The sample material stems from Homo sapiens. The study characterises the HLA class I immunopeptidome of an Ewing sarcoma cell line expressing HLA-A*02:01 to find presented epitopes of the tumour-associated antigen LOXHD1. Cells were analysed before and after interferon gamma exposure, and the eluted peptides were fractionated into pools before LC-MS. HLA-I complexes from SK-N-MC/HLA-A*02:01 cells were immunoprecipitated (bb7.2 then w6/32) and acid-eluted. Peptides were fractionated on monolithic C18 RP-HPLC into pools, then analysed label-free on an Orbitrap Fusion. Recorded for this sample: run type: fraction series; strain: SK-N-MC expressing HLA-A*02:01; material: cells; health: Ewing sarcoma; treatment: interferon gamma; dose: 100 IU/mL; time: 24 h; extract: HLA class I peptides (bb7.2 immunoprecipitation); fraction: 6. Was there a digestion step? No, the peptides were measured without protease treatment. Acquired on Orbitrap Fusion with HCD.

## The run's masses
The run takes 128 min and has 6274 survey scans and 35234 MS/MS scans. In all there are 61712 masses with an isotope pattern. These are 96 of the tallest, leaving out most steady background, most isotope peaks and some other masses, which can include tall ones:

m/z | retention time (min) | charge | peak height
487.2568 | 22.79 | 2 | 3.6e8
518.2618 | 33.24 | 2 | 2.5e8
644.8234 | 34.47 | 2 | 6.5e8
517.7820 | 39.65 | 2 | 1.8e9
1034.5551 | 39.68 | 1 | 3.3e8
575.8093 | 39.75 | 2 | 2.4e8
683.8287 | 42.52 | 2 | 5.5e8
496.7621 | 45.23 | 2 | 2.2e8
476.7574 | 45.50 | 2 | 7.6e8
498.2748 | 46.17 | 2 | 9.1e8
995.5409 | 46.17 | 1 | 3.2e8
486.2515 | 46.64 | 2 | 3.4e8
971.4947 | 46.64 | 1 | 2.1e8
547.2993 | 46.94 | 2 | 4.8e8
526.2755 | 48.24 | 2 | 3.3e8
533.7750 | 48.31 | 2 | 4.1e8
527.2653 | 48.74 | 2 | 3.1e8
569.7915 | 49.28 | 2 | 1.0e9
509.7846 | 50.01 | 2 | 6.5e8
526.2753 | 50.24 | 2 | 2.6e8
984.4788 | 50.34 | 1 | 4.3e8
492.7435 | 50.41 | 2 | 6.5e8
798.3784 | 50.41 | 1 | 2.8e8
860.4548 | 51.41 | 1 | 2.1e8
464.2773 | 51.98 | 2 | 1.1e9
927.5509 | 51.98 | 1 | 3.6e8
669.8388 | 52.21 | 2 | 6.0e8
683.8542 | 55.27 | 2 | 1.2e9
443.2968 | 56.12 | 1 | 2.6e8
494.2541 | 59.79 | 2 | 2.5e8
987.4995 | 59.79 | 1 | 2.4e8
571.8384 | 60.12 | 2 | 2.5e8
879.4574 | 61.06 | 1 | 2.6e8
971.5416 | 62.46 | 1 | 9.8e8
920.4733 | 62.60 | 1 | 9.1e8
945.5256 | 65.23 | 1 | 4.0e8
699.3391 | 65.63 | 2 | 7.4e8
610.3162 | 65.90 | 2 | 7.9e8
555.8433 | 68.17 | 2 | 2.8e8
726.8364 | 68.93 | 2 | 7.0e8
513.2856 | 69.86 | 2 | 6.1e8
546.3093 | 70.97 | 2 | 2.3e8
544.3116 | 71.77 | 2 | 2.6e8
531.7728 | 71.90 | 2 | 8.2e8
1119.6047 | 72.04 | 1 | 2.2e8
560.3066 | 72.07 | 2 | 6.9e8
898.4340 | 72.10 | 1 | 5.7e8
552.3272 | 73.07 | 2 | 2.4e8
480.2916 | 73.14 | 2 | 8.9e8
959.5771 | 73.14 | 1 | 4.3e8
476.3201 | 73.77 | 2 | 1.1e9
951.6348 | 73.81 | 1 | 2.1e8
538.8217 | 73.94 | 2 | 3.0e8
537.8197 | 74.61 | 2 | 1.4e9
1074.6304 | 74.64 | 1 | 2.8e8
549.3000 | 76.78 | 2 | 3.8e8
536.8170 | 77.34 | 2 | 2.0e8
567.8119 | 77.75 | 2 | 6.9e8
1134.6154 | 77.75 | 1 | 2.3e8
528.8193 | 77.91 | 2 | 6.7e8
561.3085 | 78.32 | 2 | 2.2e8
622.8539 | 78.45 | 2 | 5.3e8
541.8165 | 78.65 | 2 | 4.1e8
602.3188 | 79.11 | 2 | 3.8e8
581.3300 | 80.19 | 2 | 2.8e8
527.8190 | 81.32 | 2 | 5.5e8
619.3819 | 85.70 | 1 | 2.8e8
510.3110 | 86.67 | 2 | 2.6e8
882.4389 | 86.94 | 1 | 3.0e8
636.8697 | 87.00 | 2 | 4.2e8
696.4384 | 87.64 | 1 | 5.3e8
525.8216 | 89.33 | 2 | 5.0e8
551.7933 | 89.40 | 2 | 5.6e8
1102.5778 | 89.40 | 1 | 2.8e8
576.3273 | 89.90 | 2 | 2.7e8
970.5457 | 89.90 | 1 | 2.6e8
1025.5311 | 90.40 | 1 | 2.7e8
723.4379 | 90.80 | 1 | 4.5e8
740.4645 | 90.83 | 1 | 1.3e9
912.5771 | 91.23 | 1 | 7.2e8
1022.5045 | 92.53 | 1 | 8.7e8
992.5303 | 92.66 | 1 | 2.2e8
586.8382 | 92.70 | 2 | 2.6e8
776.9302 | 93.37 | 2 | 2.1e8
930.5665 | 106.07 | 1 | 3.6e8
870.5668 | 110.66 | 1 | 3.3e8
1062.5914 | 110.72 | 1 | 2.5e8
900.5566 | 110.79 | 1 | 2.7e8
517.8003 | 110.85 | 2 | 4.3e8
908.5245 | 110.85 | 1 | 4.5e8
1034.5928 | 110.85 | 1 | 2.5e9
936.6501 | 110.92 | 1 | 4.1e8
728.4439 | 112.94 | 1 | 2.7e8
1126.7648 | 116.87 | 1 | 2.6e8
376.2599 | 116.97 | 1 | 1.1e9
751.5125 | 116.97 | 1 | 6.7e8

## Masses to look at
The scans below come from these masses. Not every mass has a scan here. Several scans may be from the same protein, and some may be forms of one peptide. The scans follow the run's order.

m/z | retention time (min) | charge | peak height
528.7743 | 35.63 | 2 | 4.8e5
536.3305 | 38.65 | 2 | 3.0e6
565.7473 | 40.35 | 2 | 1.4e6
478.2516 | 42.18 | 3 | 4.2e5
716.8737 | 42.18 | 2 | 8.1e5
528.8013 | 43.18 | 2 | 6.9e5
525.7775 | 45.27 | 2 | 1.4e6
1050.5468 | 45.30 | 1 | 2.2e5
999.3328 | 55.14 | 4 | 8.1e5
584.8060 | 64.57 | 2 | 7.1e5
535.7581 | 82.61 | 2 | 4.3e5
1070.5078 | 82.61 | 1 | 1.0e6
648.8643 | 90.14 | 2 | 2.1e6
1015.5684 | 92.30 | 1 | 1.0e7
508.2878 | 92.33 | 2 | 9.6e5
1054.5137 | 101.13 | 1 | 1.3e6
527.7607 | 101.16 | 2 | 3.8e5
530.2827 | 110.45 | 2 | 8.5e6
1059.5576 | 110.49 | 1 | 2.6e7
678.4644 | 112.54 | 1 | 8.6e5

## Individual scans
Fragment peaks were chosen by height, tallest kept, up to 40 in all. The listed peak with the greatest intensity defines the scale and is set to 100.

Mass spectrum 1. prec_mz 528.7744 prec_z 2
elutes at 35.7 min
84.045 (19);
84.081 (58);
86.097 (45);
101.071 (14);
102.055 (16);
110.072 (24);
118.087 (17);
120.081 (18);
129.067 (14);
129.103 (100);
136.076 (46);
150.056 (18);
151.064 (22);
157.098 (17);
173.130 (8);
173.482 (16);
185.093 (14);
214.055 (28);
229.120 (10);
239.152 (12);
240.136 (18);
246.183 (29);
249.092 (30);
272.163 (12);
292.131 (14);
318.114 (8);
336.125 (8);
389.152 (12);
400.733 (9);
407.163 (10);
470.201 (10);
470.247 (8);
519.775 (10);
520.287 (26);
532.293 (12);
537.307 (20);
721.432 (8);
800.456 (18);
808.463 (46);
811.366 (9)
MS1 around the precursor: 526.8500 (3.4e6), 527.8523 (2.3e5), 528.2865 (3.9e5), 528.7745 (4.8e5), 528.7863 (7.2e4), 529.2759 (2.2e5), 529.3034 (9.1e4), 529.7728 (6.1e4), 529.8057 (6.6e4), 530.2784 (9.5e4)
Proposed sequence: TM[+15.9949]SAIYQKV - high
From: Striatin-interacting protein 1 (STRIP1, Q5VSL9) (or a close relative)
Explained peaks:
84.045 (19) (Imm-Q-NH3);
84.081 (58) (Imm-K-NH3);
86.097 (45) (Imm-L/I);
101.071 (14) (Imm-Q);
102.055 (16) (?);
110.072 (24) (?);
118.087 (17) (y1);
120.081 (18) (?);
129.067 (14) (?);
129.103 (100) (?);
136.076 (46) (Imm-Y);
150.056 (18) (?);
151.064 (22) (?);
157.098 (17) (?);
173.130 (8) (?);
173.482 (16) (?);
185.093 (14) (b2-CH4SO);
214.055 (28) (?);
229.120 (10) (?);
239.152 (12) (?);
240.136 (18) (?);
246.183 (29) (y2);
249.092 (30) (b2);
272.163 (12) (SAI internal);
292.131 (14) (?);
318.114 (8) (b3-H2O);
336.125 (8) (b3);
389.152 (12) (b4-H2O);
400.733 (9) (?);
407.163 (10) (b4);
470.201 (10) (?);
470.247 (8) (?);
519.775 (10) (parent-H2O++);
520.287 (26) (?);
532.293 (12) (?);
537.307 (20) (y4);
721.432 (8) (y6);
800.456 (18) (?);
808.463 (46) (y7);
811.366 (9) (b7)

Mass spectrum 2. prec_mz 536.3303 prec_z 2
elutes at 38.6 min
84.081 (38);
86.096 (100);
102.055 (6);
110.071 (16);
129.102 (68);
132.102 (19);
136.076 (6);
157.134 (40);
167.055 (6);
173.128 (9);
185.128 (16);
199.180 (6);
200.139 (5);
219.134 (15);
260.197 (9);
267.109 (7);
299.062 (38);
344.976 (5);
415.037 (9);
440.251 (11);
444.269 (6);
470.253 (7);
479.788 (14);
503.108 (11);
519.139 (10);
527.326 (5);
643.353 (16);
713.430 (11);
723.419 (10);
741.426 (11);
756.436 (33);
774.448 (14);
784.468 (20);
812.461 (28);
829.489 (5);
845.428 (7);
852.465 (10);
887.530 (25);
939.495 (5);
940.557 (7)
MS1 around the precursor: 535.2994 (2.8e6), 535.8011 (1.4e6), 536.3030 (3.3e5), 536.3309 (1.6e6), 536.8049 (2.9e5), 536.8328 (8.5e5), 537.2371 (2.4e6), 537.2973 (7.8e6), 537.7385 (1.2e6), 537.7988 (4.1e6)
Proposed sequence: ALIERGTAKL - high
From: THO complex subunit 5 (THOC5, Q13769)
Explained peaks:
84.081 (38) (Imm-K-NH3);
86.096 (100) (Imm-L/I);
102.055 (6) (Imm-E);
110.071 (16) (?);
129.102 (68) (?);
132.102 (19) (y1);
136.076 (6) (?);
157.134 (40) (a2);
167.055 (6) (?);
173.128 (9) (?);
185.128 (16) (b2);
199.180 (6) (?);
200.139 (5) (AK internal);
219.134 (15) (?);
260.197 (9) (y2);
267.109 (7) (?);
299.062 (38) (?);
344.976 (5) (?);
415.037 (9) (?);
440.251 (11) (?);
444.269 (6) (y8++);
470.253 (7) (?);
479.788 (14) (?);
503.108 (11) (?);
519.139 (10) (?);
527.326 (5) (parent-H2O++);
643.353 (16) (?);
713.430 (11) (a7);
723.419 (10) (b7-H2O);
741.426 (11) (b7);
756.436 (33) (y7-H2O);
774.448 (14) (y7);
784.468 (20) (a8);
812.461 (28) (b8);
829.489 (5) (?);
845.428 (7) (?);
852.465 (10) (?);
887.530 (25) (y8);
939.495 (5) (?);
940.557 (7) (b9)

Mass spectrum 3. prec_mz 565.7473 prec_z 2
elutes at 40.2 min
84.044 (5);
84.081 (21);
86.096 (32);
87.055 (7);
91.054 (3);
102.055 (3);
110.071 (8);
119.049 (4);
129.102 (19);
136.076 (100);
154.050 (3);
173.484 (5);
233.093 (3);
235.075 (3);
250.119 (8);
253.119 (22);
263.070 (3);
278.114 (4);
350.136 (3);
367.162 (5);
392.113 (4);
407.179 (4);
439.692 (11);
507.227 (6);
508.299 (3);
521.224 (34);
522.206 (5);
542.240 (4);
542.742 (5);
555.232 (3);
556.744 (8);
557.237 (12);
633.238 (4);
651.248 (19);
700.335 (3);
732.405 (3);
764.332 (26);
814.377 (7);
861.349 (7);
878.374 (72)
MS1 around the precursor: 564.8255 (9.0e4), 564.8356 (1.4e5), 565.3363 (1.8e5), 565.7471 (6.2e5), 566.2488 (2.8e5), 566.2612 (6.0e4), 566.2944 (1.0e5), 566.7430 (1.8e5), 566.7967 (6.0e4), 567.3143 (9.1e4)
Proposed sequence: KMM[+15.9949]DEINYA - low; else KM[+15.9949]MDEINYA - low
The doubt is over which residue is modified.
From: Stromal interaction molecule 2 (STIM2, Q9P246)
Explained peaks for the leading candidate:
84.044 (5) (Imm-E-H2O);
84.081 (21) (Imm-K-NH3);
86.096 (32) (Imm-L/I);
87.055 (7) (Imm-N);
91.054 (3) (?);
102.055 (3) (Imm-E);
110.071 (8) (?);
119.049 (4) (?);
129.102 (19) (?);
136.076 (100) (Imm-Y);
154.050 (3) (?);
173.484 (5) (?);
233.093 (3) (?);
235.075 (3) (M[+15.9949]D-CO internal);
250.119 (8) (NY-CO internal);
253.119 (22) (y2);
263.070 (3) (M[+15.9949]D internal);
278.114 (4) (NY internal);
350.136 (3) (y3-NH3);
367.162 (5) (y3);
392.113 (4) (M[+15.9949]DE internal);
407.179 (4) (b3);
439.692 (11) (b7++);
507.227 (6) (?);
508.299 (3) (?);
521.224 (34) (b8++);
522.206 (5) (b4);
542.240 (4) (?);
542.742 (5) (?);
555.232 (3) (?);
556.744 (8) (parent-H2O++);
557.237 (12) (parent-NH3++);
633.238 (4) (b5-H2O);
651.248 (19) (b5);
700.335 (3) (b6-CH4SO);
732.405 (3) (?);
764.332 (26) (b6);
814.377 (7) (b7-CH4SO);
861.349 (7) (b7-NH3);
878.374 (72) (b7)

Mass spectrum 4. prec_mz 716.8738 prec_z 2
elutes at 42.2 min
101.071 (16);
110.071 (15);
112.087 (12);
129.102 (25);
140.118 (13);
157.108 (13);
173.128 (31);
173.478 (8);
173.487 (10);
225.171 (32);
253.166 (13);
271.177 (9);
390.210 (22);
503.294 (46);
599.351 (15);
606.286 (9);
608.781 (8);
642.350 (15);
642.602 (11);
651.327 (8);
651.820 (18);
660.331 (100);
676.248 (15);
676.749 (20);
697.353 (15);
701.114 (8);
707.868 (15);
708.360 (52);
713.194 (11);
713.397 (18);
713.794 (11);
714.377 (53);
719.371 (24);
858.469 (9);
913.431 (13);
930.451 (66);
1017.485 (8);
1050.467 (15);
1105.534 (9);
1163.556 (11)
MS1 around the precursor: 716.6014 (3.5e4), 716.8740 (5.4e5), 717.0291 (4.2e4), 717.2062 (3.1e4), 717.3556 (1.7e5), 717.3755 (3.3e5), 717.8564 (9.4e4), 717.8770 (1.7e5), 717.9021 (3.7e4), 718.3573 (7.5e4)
Proposed sequence: RLLSEDTDSQRL - high
From: Transcription factor E2F1 (E2F1, Q01094)
Explained peaks:
101.071 (16) (Imm-Q);
110.071 (15) (?);
112.087 (12) (Imm-R-NH3);
129.102 (25) (?);
140.118 (13) (?);
157.108 (13) (?);
173.128 (31) (?);
173.478 (8) (?);
173.487 (10) (?);
225.171 (32) (?);
253.166 (13) (b2-NH3);
271.177 (9) (y2-NH3);
390.210 (22) (?);
503.294 (46) (y4);
599.351 (15) (b5);
606.286 (9) (?);
608.781 (8) (?);
642.350 (15) (?);
642.602 (11) (?);
651.327 (8) (b11++);
651.820 (18) (?);
660.331 (100) (?);
676.248 (15) (?);
676.749 (20) (?);
697.353 (15) (b6-NH3);
701.114 (8) (?);
707.868 (15) (parent-H2O++);
708.360 (52) (parent-NH3++);
713.194 (11) (?);
713.397 (18) (?);
713.794 (11) (?);
714.377 (53) (b6);
719.371 (24) (y6);
858.469 (9) (?);
913.431 (13) (b8-NH3);
930.451 (66) (b8);
1017.485 (8) (b9);
1050.467 (15) (y9);
1105.534 (9) (?);
1163.556 (11) (y10)

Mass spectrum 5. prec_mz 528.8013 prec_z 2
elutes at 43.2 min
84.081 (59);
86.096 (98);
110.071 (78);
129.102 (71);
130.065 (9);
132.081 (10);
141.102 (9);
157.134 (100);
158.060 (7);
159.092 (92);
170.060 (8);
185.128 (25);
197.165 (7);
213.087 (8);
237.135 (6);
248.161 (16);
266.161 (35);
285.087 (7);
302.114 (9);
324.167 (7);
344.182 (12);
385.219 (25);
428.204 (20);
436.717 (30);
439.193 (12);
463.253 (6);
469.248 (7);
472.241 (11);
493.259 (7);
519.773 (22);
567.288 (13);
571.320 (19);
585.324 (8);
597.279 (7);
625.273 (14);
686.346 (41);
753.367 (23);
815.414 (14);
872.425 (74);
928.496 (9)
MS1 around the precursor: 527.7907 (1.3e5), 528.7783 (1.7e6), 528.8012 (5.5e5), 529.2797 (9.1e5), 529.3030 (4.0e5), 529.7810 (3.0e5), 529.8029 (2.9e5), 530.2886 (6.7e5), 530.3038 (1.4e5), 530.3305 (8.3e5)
Proposed sequence: KLLDKDPDL - fairly high
From: ADP-ribosylation factor-like protein 10 (ARL10, Q8N8L6)
Explained peaks:
84.081 (59) (Imm-K-NH3);
86.096 (98) (Imm-L/I);
110.071 (78) (?);
129.102 (71) (?);
130.065 (9) (?);
132.081 (10) (?);
141.102 (9) (?);
157.134 (100) (?);
158.060 (7) (?);
159.092 (92) (?);
170.060 (8) (?);
185.128 (25) (?);
197.165 (7) (?);
213.087 (8) (?);
237.135 (6) (?);
248.161 (16) (?);
266.161 (35) (?);
285.087 (7) (?);
302.114 (9) (?);
324.167 (7) (?);
344.182 (12) (y3);
385.219 (25) (?);
428.204 (20) (?);
436.717 (30) (?);
439.193 (12) (?);
463.253 (6) (b8++);
469.248 (7) (?);
472.241 (11) (?);
493.259 (7) (?);
519.773 (22) (?);
567.288 (13) (?);
571.320 (19) (?);
585.324 (8) (?);
597.279 (7) (?);
625.273 (14) (?);
686.346 (41) (?);
753.367 (23) (?);
815.414 (14) (y7);
872.425 (74) (?);
928.496 (9) (y8)
Apparently also in the isolation window: ALWDSVHKT/2 at m/z 528.78, with b2 185.128, y2 248.161, y3 385.219, y5 571.320, y6 686.346, y7 872.425

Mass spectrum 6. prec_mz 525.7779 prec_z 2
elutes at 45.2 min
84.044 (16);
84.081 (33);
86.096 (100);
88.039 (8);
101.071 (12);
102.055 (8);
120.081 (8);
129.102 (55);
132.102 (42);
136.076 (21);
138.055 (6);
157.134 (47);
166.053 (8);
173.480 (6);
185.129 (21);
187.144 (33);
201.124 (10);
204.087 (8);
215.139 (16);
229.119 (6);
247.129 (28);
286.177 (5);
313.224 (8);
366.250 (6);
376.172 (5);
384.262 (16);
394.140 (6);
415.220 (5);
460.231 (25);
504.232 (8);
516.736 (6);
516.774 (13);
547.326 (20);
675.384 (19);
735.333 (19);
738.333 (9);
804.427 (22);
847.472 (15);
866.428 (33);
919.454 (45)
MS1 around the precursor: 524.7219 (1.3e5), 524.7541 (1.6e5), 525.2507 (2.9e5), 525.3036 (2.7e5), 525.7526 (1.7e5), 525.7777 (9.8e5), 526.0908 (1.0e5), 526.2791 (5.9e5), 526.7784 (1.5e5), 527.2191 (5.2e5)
Proposed sequence: ALKAYQEDL - high
From: WW domain-binding protein 4 (WBP4, O75554)
Explained peaks:
84.044 (16) (Imm-E-H2O);
84.081 (33) (Imm-K-NH3);
86.096 (100) (Imm-L/I);
88.039 (8) (Imm-D);
101.071 (12) (Imm-Q);
102.055 (8) (Imm-E);
120.081 (8) (?);
129.102 (55) (?);
132.102 (42) (y1);
136.076 (21) (Imm-Y);
138.055 (6) (?);
157.134 (47) (a2);
166.053 (8) (?);
173.480 (6) (?);
185.129 (21) (b2);
187.144 (33) (?);
201.124 (10) (?);
204.087 (8) (?);
215.139 (16) (?);
229.119 (6) (y2-H2O);
247.129 (28) (y2);
286.177 (5) (?);
313.224 (8) (b3);
366.250 (6) (b4-H2O);
376.172 (5) (y3);
384.262 (16) (b4);
394.140 (6) (?);
415.220 (5) (?);
460.231 (25) (b8++);
504.232 (8) (y4);
516.736 (6) (?);
516.774 (13) (parent-H2O++);
547.326 (20) (b5);
675.384 (19) (b6);
735.333 (19) (?);
738.333 (9) (y6);
804.427 (22) (b7);
847.472 (15) (?);
866.428 (33) (y7);
919.454 (45) (b8)

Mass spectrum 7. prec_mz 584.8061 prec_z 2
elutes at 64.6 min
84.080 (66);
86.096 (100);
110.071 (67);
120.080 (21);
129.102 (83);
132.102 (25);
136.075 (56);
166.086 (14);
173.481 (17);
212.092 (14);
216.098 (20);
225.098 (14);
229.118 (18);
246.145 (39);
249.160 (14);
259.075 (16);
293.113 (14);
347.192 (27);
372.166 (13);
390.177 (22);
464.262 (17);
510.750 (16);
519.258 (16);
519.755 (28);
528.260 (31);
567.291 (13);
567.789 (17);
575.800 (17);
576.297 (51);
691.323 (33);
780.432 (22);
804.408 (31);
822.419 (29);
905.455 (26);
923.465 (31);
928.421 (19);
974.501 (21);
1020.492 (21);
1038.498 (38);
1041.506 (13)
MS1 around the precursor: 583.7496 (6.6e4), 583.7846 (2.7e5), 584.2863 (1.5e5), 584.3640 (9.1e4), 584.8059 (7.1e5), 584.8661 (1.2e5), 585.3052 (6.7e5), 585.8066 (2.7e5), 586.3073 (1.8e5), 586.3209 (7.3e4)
Proposed sequence: EM[+15.9949]LRYITNL - high
From: Testis-specific Y-encoded-like protein 1 (TSPYL1, Q9H0U9)
Explained peaks:
84.080 (66) (?);
86.096 (100) (Imm-L/I);
110.071 (67) (?);
120.080 (21) (?);
129.102 (83) (?);
132.102 (25) (y1);
136.075 (56) (Imm-Y);
166.086 (14) (?);
173.481 (17) (?);
212.092 (14) (?);
216.098 (20) (TN internal);
225.098 (14) (?);
229.118 (18) (y2-NH3);
246.145 (39) (y2);
249.160 (14) (?);
259.075 (16) (b2-H2O);
293.113 (14) (?);
347.192 (27) (y3);
372.166 (13) (?);
390.177 (22) (?);
464.262 (17) (?);
510.750 (16) (?);
519.258 (16) (b8++);
519.755 (28) (?);
528.260 (31) (b4-H2O);
567.291 (13) (?);
567.789 (17) (?);
575.800 (17) (parent-H2O++);
576.297 (51) (parent-NH3++);
691.323 (33) (b5-H2O);
780.432 (22) (?);
804.408 (31) (b6-H2O);
822.419 (29) (b6);
905.455 (26) (b7-H2O);
923.465 (31) (b7);
928.421 (19) (?);
974.501 (21) (?);
1020.492 (21) (?);
1038.498 (38) (?);
1041.506 (13) (?)
Apparently also in the isolation window: KLYEFVHSF/2 at m/z 585.30, with y1 166.086, y3 390.177, b6 780.432, y7 928.421, y8 1041.506

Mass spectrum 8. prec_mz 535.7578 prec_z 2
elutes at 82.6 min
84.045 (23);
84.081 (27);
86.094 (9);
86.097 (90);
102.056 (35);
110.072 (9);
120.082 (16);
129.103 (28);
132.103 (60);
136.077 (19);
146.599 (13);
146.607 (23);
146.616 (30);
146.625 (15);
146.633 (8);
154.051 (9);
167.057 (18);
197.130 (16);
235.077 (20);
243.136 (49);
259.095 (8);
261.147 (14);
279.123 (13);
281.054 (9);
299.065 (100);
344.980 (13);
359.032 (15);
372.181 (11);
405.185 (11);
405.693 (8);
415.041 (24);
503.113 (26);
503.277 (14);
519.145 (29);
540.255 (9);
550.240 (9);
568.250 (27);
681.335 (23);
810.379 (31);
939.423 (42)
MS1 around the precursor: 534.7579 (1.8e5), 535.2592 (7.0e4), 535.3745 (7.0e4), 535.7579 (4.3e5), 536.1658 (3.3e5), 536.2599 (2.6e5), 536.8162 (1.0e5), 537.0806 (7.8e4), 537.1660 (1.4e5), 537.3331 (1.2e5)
Proposed sequence: SM[+15.9949]IGYIEEL - high
From: Leukemia inhibitory factor receptor (LIFR, P42702)
Explained peaks:
84.045 (23) (Imm-E-H2O);
84.081 (27) (?);
86.094 (9) (?);
86.097 (90) (Imm-L/I);
102.056 (35) (Imm-E);
110.072 (9) (?);
120.082 (16) (?);
129.103 (28) (?);
132.103 (60) (y1);
136.077 (19) (Imm-Y);
146.599 (13) (?);
146.607 (23) (?);
146.616 (30) (?);
146.625 (15) (?);
146.633 (8) (?);
154.051 (9) (?);
167.057 (18) (?);
197.130 (16) (?);
235.077 (20) (b2);
243.136 (49) (y2-H2O);
259.095 (8) (EE internal);
261.147 (14) (y2);
279.123 (13) (?);
281.054 (9) (?);
299.065 (100) (?);
344.980 (13) (?);
359.032 (15) (?);
372.181 (11) (y3-H2O);
405.185 (11) (b4);
405.693 (8) (?);
415.041 (24) (?);
503.113 (26) (?);
503.277 (14) (y4);
519.145 (29) (?);
540.255 (9) (a5);
550.240 (9) (b5-H2O);
568.250 (27) (b5);
681.335 (23) (b6);
810.379 (31) (b7);
939.423 (42) (b8)

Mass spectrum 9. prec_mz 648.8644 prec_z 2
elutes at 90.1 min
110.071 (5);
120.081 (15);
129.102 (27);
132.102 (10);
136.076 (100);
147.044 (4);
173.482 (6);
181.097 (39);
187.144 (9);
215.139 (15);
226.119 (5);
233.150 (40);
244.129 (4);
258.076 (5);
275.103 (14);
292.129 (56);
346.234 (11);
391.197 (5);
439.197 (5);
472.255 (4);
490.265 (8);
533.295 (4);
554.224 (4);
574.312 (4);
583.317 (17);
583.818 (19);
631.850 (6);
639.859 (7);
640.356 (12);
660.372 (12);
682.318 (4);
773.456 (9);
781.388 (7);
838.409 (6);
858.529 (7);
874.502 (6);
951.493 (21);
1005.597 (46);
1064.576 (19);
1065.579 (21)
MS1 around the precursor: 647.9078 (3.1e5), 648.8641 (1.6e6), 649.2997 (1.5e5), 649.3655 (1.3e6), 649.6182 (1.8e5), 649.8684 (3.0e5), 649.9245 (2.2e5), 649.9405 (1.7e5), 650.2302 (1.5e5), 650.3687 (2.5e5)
Proposed sequence: YQFDKVGILTL - high
From: THO complex subunit 5 (THOC5, Q13769)
Explained peaks:
110.071 (5) (?);
120.081 (15) (Imm-F);
129.102 (27) (?);
132.102 (10) (y1);
136.076 (100) (Imm-Y);
147.044 (4) (?);
173.482 (6) (?);
181.097 (39) (?);
187.144 (9) (?);
215.139 (15) (y2-H2O);
226.119 (5) (?);
233.150 (40) (y2);
244.129 (4) (DK internal);
258.076 (5) (?);
275.103 (14) (b2-NH3);
292.129 (56) (b2);
346.234 (11) (y3);
391.197 (5) (b6++);
439.197 (5) (b3);
472.255 (4) (?);
490.265 (8) (FDKV internal);
533.295 (4) (?);
554.224 (4) (b4);
574.312 (4) (b10-H2O++);
583.317 (17) (b10++);
583.818 (19) (b10++ M+1);
631.850 (6) (?);
639.859 (7) (parent-H2O++);
640.356 (12) (parent-NH3++);
660.372 (12) (?);
682.318 (4) (b5);
773.456 (9) (?);
781.388 (7) (b6);
838.409 (6) (b7);
858.529 (7) (y8);
874.502 (6) (?);
951.493 (21) (b8);
1005.597 (46) (y9);
1064.576 (19) (b9);
1065.579 (21) (b9 M+1)

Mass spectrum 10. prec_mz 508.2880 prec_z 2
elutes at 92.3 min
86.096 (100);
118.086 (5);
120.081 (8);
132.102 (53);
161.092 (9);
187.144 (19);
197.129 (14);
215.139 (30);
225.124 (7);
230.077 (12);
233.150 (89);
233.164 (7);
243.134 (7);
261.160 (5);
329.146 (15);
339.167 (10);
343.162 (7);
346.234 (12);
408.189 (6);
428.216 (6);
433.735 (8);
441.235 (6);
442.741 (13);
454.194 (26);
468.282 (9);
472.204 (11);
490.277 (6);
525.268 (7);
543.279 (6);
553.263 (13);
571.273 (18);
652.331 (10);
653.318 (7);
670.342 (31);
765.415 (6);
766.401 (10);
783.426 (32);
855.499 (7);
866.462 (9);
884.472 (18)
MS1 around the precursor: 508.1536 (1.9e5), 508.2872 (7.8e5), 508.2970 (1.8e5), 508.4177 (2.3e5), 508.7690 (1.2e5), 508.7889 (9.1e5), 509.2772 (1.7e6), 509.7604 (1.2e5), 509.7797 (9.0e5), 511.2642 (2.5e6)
Proposed sequence: ELNDVVITI - high
From: Coatomer subunit delta (ARCN1, P48444)
Explained peaks:
86.096 (100) (Imm-L/I);
118.086 (5) (?);
120.081 (8) (?);
132.102 (53) (y1);
161.092 (9) (?);
187.144 (19) (?);
197.129 (14) (?);
215.139 (30) (a2);
225.124 (7) (b2-H2O);
230.077 (12) (ND internal);
233.150 (89) (y2);
233.164 (7) (?);
243.134 (7) (b2);
261.160 (5) (?);
329.146 (15) (NDV internal);
339.167 (10) (b3-H2O);
343.162 (7) (LND internal);
346.234 (12) (y3);
408.189 (6) (?);
428.216 (6) (NDVV internal);
433.735 (8) (?);
441.235 (6) (?);
442.741 (13) (?);
454.194 (26) (b4-H2O);
468.282 (9) (?);
472.204 (11) (b4);
490.277 (6) (?);
525.268 (7) (?);
543.279 (6) (a5);
553.263 (13) (b5-H2O);
571.273 (18) (b5);
652.331 (10) (b6-H2O);
653.318 (7) (b6-NH3);
670.342 (31) (b6);
765.415 (6) (b7-H2O);
766.401 (10) (b7-NH3);
783.426 (32) (b7);
855.499 (7) (?);
866.462 (9) (b8-H2O);
884.472 (18) (b8)

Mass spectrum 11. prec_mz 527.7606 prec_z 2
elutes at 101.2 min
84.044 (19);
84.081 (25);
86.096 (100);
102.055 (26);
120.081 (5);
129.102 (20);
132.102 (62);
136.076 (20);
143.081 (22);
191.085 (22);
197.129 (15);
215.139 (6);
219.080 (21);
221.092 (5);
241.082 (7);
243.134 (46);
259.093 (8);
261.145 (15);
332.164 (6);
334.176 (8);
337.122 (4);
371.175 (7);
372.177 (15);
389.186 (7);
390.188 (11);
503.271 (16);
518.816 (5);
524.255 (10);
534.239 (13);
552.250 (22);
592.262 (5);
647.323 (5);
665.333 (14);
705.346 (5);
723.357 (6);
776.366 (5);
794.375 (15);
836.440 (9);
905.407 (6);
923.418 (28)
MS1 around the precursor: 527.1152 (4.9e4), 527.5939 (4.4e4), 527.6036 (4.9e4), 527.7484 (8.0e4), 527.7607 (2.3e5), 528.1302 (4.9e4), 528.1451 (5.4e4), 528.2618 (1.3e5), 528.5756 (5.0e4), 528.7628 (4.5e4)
Relative to scan 8, this peptide measures about 15.99 Da lighter. Shared peaks include scan 8's y1, y2 and y4. Shifted by that mass: scan 8's b2 to 219.080, b4 to 389.186, b5 to 552.250, b6 to 665.333, b7 to 794.375.
Proposed sequence: SMIGYIEEL - high
From: Leukemia inhibitory factor receptor (LIFR, P42702)
Explained peaks:
84.044 (19) (Imm-E-H2O);
84.081 (25) (?);
86.096 (100) (Imm-L/I);
102.055 (26) (Imm-E);
120.081 (5) (?);
129.102 (20) (?);
132.102 (62) (y1);
136.076 (20) (Imm-Y);
143.081 (22) (?);
191.085 (22) (a2);
197.129 (15) (?);
215.139 (6) (?);
219.080 (21) (b2);
221.092 (5) (GY internal);
241.082 (7) (EE-H2O internal);
243.134 (46) (y2-H2O);
259.093 (8) (EE internal);
261.145 (15) (y2);
332.164 (6) (b3);
334.176 (8) (IGY internal);
337.122 (4) (?);
371.175 (7) (b4-H2O);
372.177 (15) (y3-H2O);
389.186 (7) (b4);
390.188 (11) (y3);
503.271 (16) (y4);
518.816 (5) (?);
524.255 (10) (a5);
534.239 (13) (b5-H2O);
552.250 (22) (b5);
592.262 (5) (?);
647.323 (5) (b6-H2O);
665.333 (14) (b6);
705.346 (5) (y6-H2O);
723.357 (6) (y6);
776.366 (5) (b7-H2O);
794.375 (15) (b7);
836.440 (9) (y7);
905.407 (6) (b8-H2O);
923.418 (28) (b8)

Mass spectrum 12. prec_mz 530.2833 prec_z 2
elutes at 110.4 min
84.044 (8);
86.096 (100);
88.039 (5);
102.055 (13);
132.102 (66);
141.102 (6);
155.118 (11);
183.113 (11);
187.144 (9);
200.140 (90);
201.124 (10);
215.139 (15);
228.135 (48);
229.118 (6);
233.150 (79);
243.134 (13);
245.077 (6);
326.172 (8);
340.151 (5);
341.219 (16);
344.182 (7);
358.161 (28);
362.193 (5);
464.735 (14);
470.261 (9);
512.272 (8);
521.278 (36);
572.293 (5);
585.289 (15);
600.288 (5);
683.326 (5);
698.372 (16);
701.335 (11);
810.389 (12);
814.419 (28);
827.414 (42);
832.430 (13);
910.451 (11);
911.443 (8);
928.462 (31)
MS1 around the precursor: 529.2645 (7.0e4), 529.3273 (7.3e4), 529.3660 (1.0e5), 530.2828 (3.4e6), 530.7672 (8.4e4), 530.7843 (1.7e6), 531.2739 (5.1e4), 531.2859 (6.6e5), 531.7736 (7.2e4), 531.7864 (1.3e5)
Proposed sequence: NILEDLETL - high
From: Coatomer subunit delta (ARCN1, P48444)
Explained peaks:
84.044 (8) (Imm-E-H2O);
86.096 (100) (Imm-L/I);
88.039 (5) (Imm-D);
102.055 (13) (Imm-E);
132.102 (66) (y1);
141.102 (6) (?);
155.118 (11) (?);
183.113 (11) (?);
187.144 (9) (?);
200.140 (90) (a2);
201.124 (10) (DL-CO internal);
215.139 (15) (y2-H2O);
228.135 (48) (b2);
229.118 (6) (DL internal);
233.150 (79) (y2);
243.134 (13) (LE internal);
245.077 (6) (ED internal);
326.172 (8) (?);
340.151 (5) (LED-H2O internal);
341.219 (16) (b3);
344.182 (7) (y3-H2O);
358.161 (28) (LED internal);
362.193 (5) (y3);
464.735 (14) (?);
470.261 (9) (b4);
512.272 (8) (?);
521.278 (36) (parent-H2O++);
572.293 (5) (y5-H2O);
585.289 (15) (b5);
600.288 (5) (?);
683.326 (5) (?);
698.372 (16) (b6);
701.335 (11) (y6-H2O);
810.389 (12) (b7-NH3);
814.419 (28) (y7-H2O);
827.414 (42) (b7);
832.430 (13) (y7);
910.451 (11) (b8-H2O);
911.443 (8) (b8-NH3);
928.462 (31) (b8)

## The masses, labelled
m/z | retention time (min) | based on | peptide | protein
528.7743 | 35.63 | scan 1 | TM[+15.9949]SAIYQKV | STRIP1 (or a close relative)
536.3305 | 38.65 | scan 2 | ALIERGTAKL | THOC5
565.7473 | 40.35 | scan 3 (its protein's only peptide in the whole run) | KMM[+15.9949]DEINYA (site uncertain) | STIM2 (rests on one peptide)
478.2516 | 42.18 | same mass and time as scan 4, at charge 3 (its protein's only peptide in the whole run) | RLLSEDTDSQRL | E2F1 (rests on one peptide)
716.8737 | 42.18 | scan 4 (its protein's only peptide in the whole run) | RLLSEDTDSQRL | E2F1 (rests on one peptide)
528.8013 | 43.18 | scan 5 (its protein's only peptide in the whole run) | KLLDKDPDL | ARL10 (rests on one peptide)
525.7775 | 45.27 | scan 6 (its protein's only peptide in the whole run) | ALKAYQEDL | WBP4 (rests on one peptide)
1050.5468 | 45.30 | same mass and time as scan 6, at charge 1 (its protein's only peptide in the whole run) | ALKAYQEDL | WBP4 (rests on one peptide)
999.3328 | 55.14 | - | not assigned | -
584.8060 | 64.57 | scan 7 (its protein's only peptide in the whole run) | EM[+15.9949]LRYITNL | TSPYL1 (rests on one peptide)
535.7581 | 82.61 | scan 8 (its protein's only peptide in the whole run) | SM[+15.9949]IGYIEEL | LIFR (rests on one peptide)
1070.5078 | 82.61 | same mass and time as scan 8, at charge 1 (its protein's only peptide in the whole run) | SM[+15.9949]IGYIEEL | LIFR (rests on one peptide)
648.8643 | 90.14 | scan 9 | YQFDKVGILTL | THOC5
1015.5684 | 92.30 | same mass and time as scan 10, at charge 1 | ELNDVVITI | ARCN1
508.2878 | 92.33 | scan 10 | ELNDVVITI | ARCN1
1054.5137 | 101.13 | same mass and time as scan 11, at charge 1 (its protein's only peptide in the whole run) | SMIGYIEEL | LIFR (rests on one peptide)
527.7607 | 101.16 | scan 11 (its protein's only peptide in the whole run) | SMIGYIEEL | LIFR (rests on one peptide)
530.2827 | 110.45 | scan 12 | NILEDLETL | ARCN1
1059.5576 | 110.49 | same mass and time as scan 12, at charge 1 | NILEDLETL | ARCN1
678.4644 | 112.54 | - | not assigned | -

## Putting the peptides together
- Scans 2 and 9: 2 peptides of THO complex subunit 5 (THOC5, Q13769). These scans cover residues 420-430 and 554-563 of its 683 residues.
- Scans 10 and 12: 2 peptides of Coatomer subunit delta (ARCN1, P48444). These scans cover residues 75-83 and 403-411 of its 511 residues.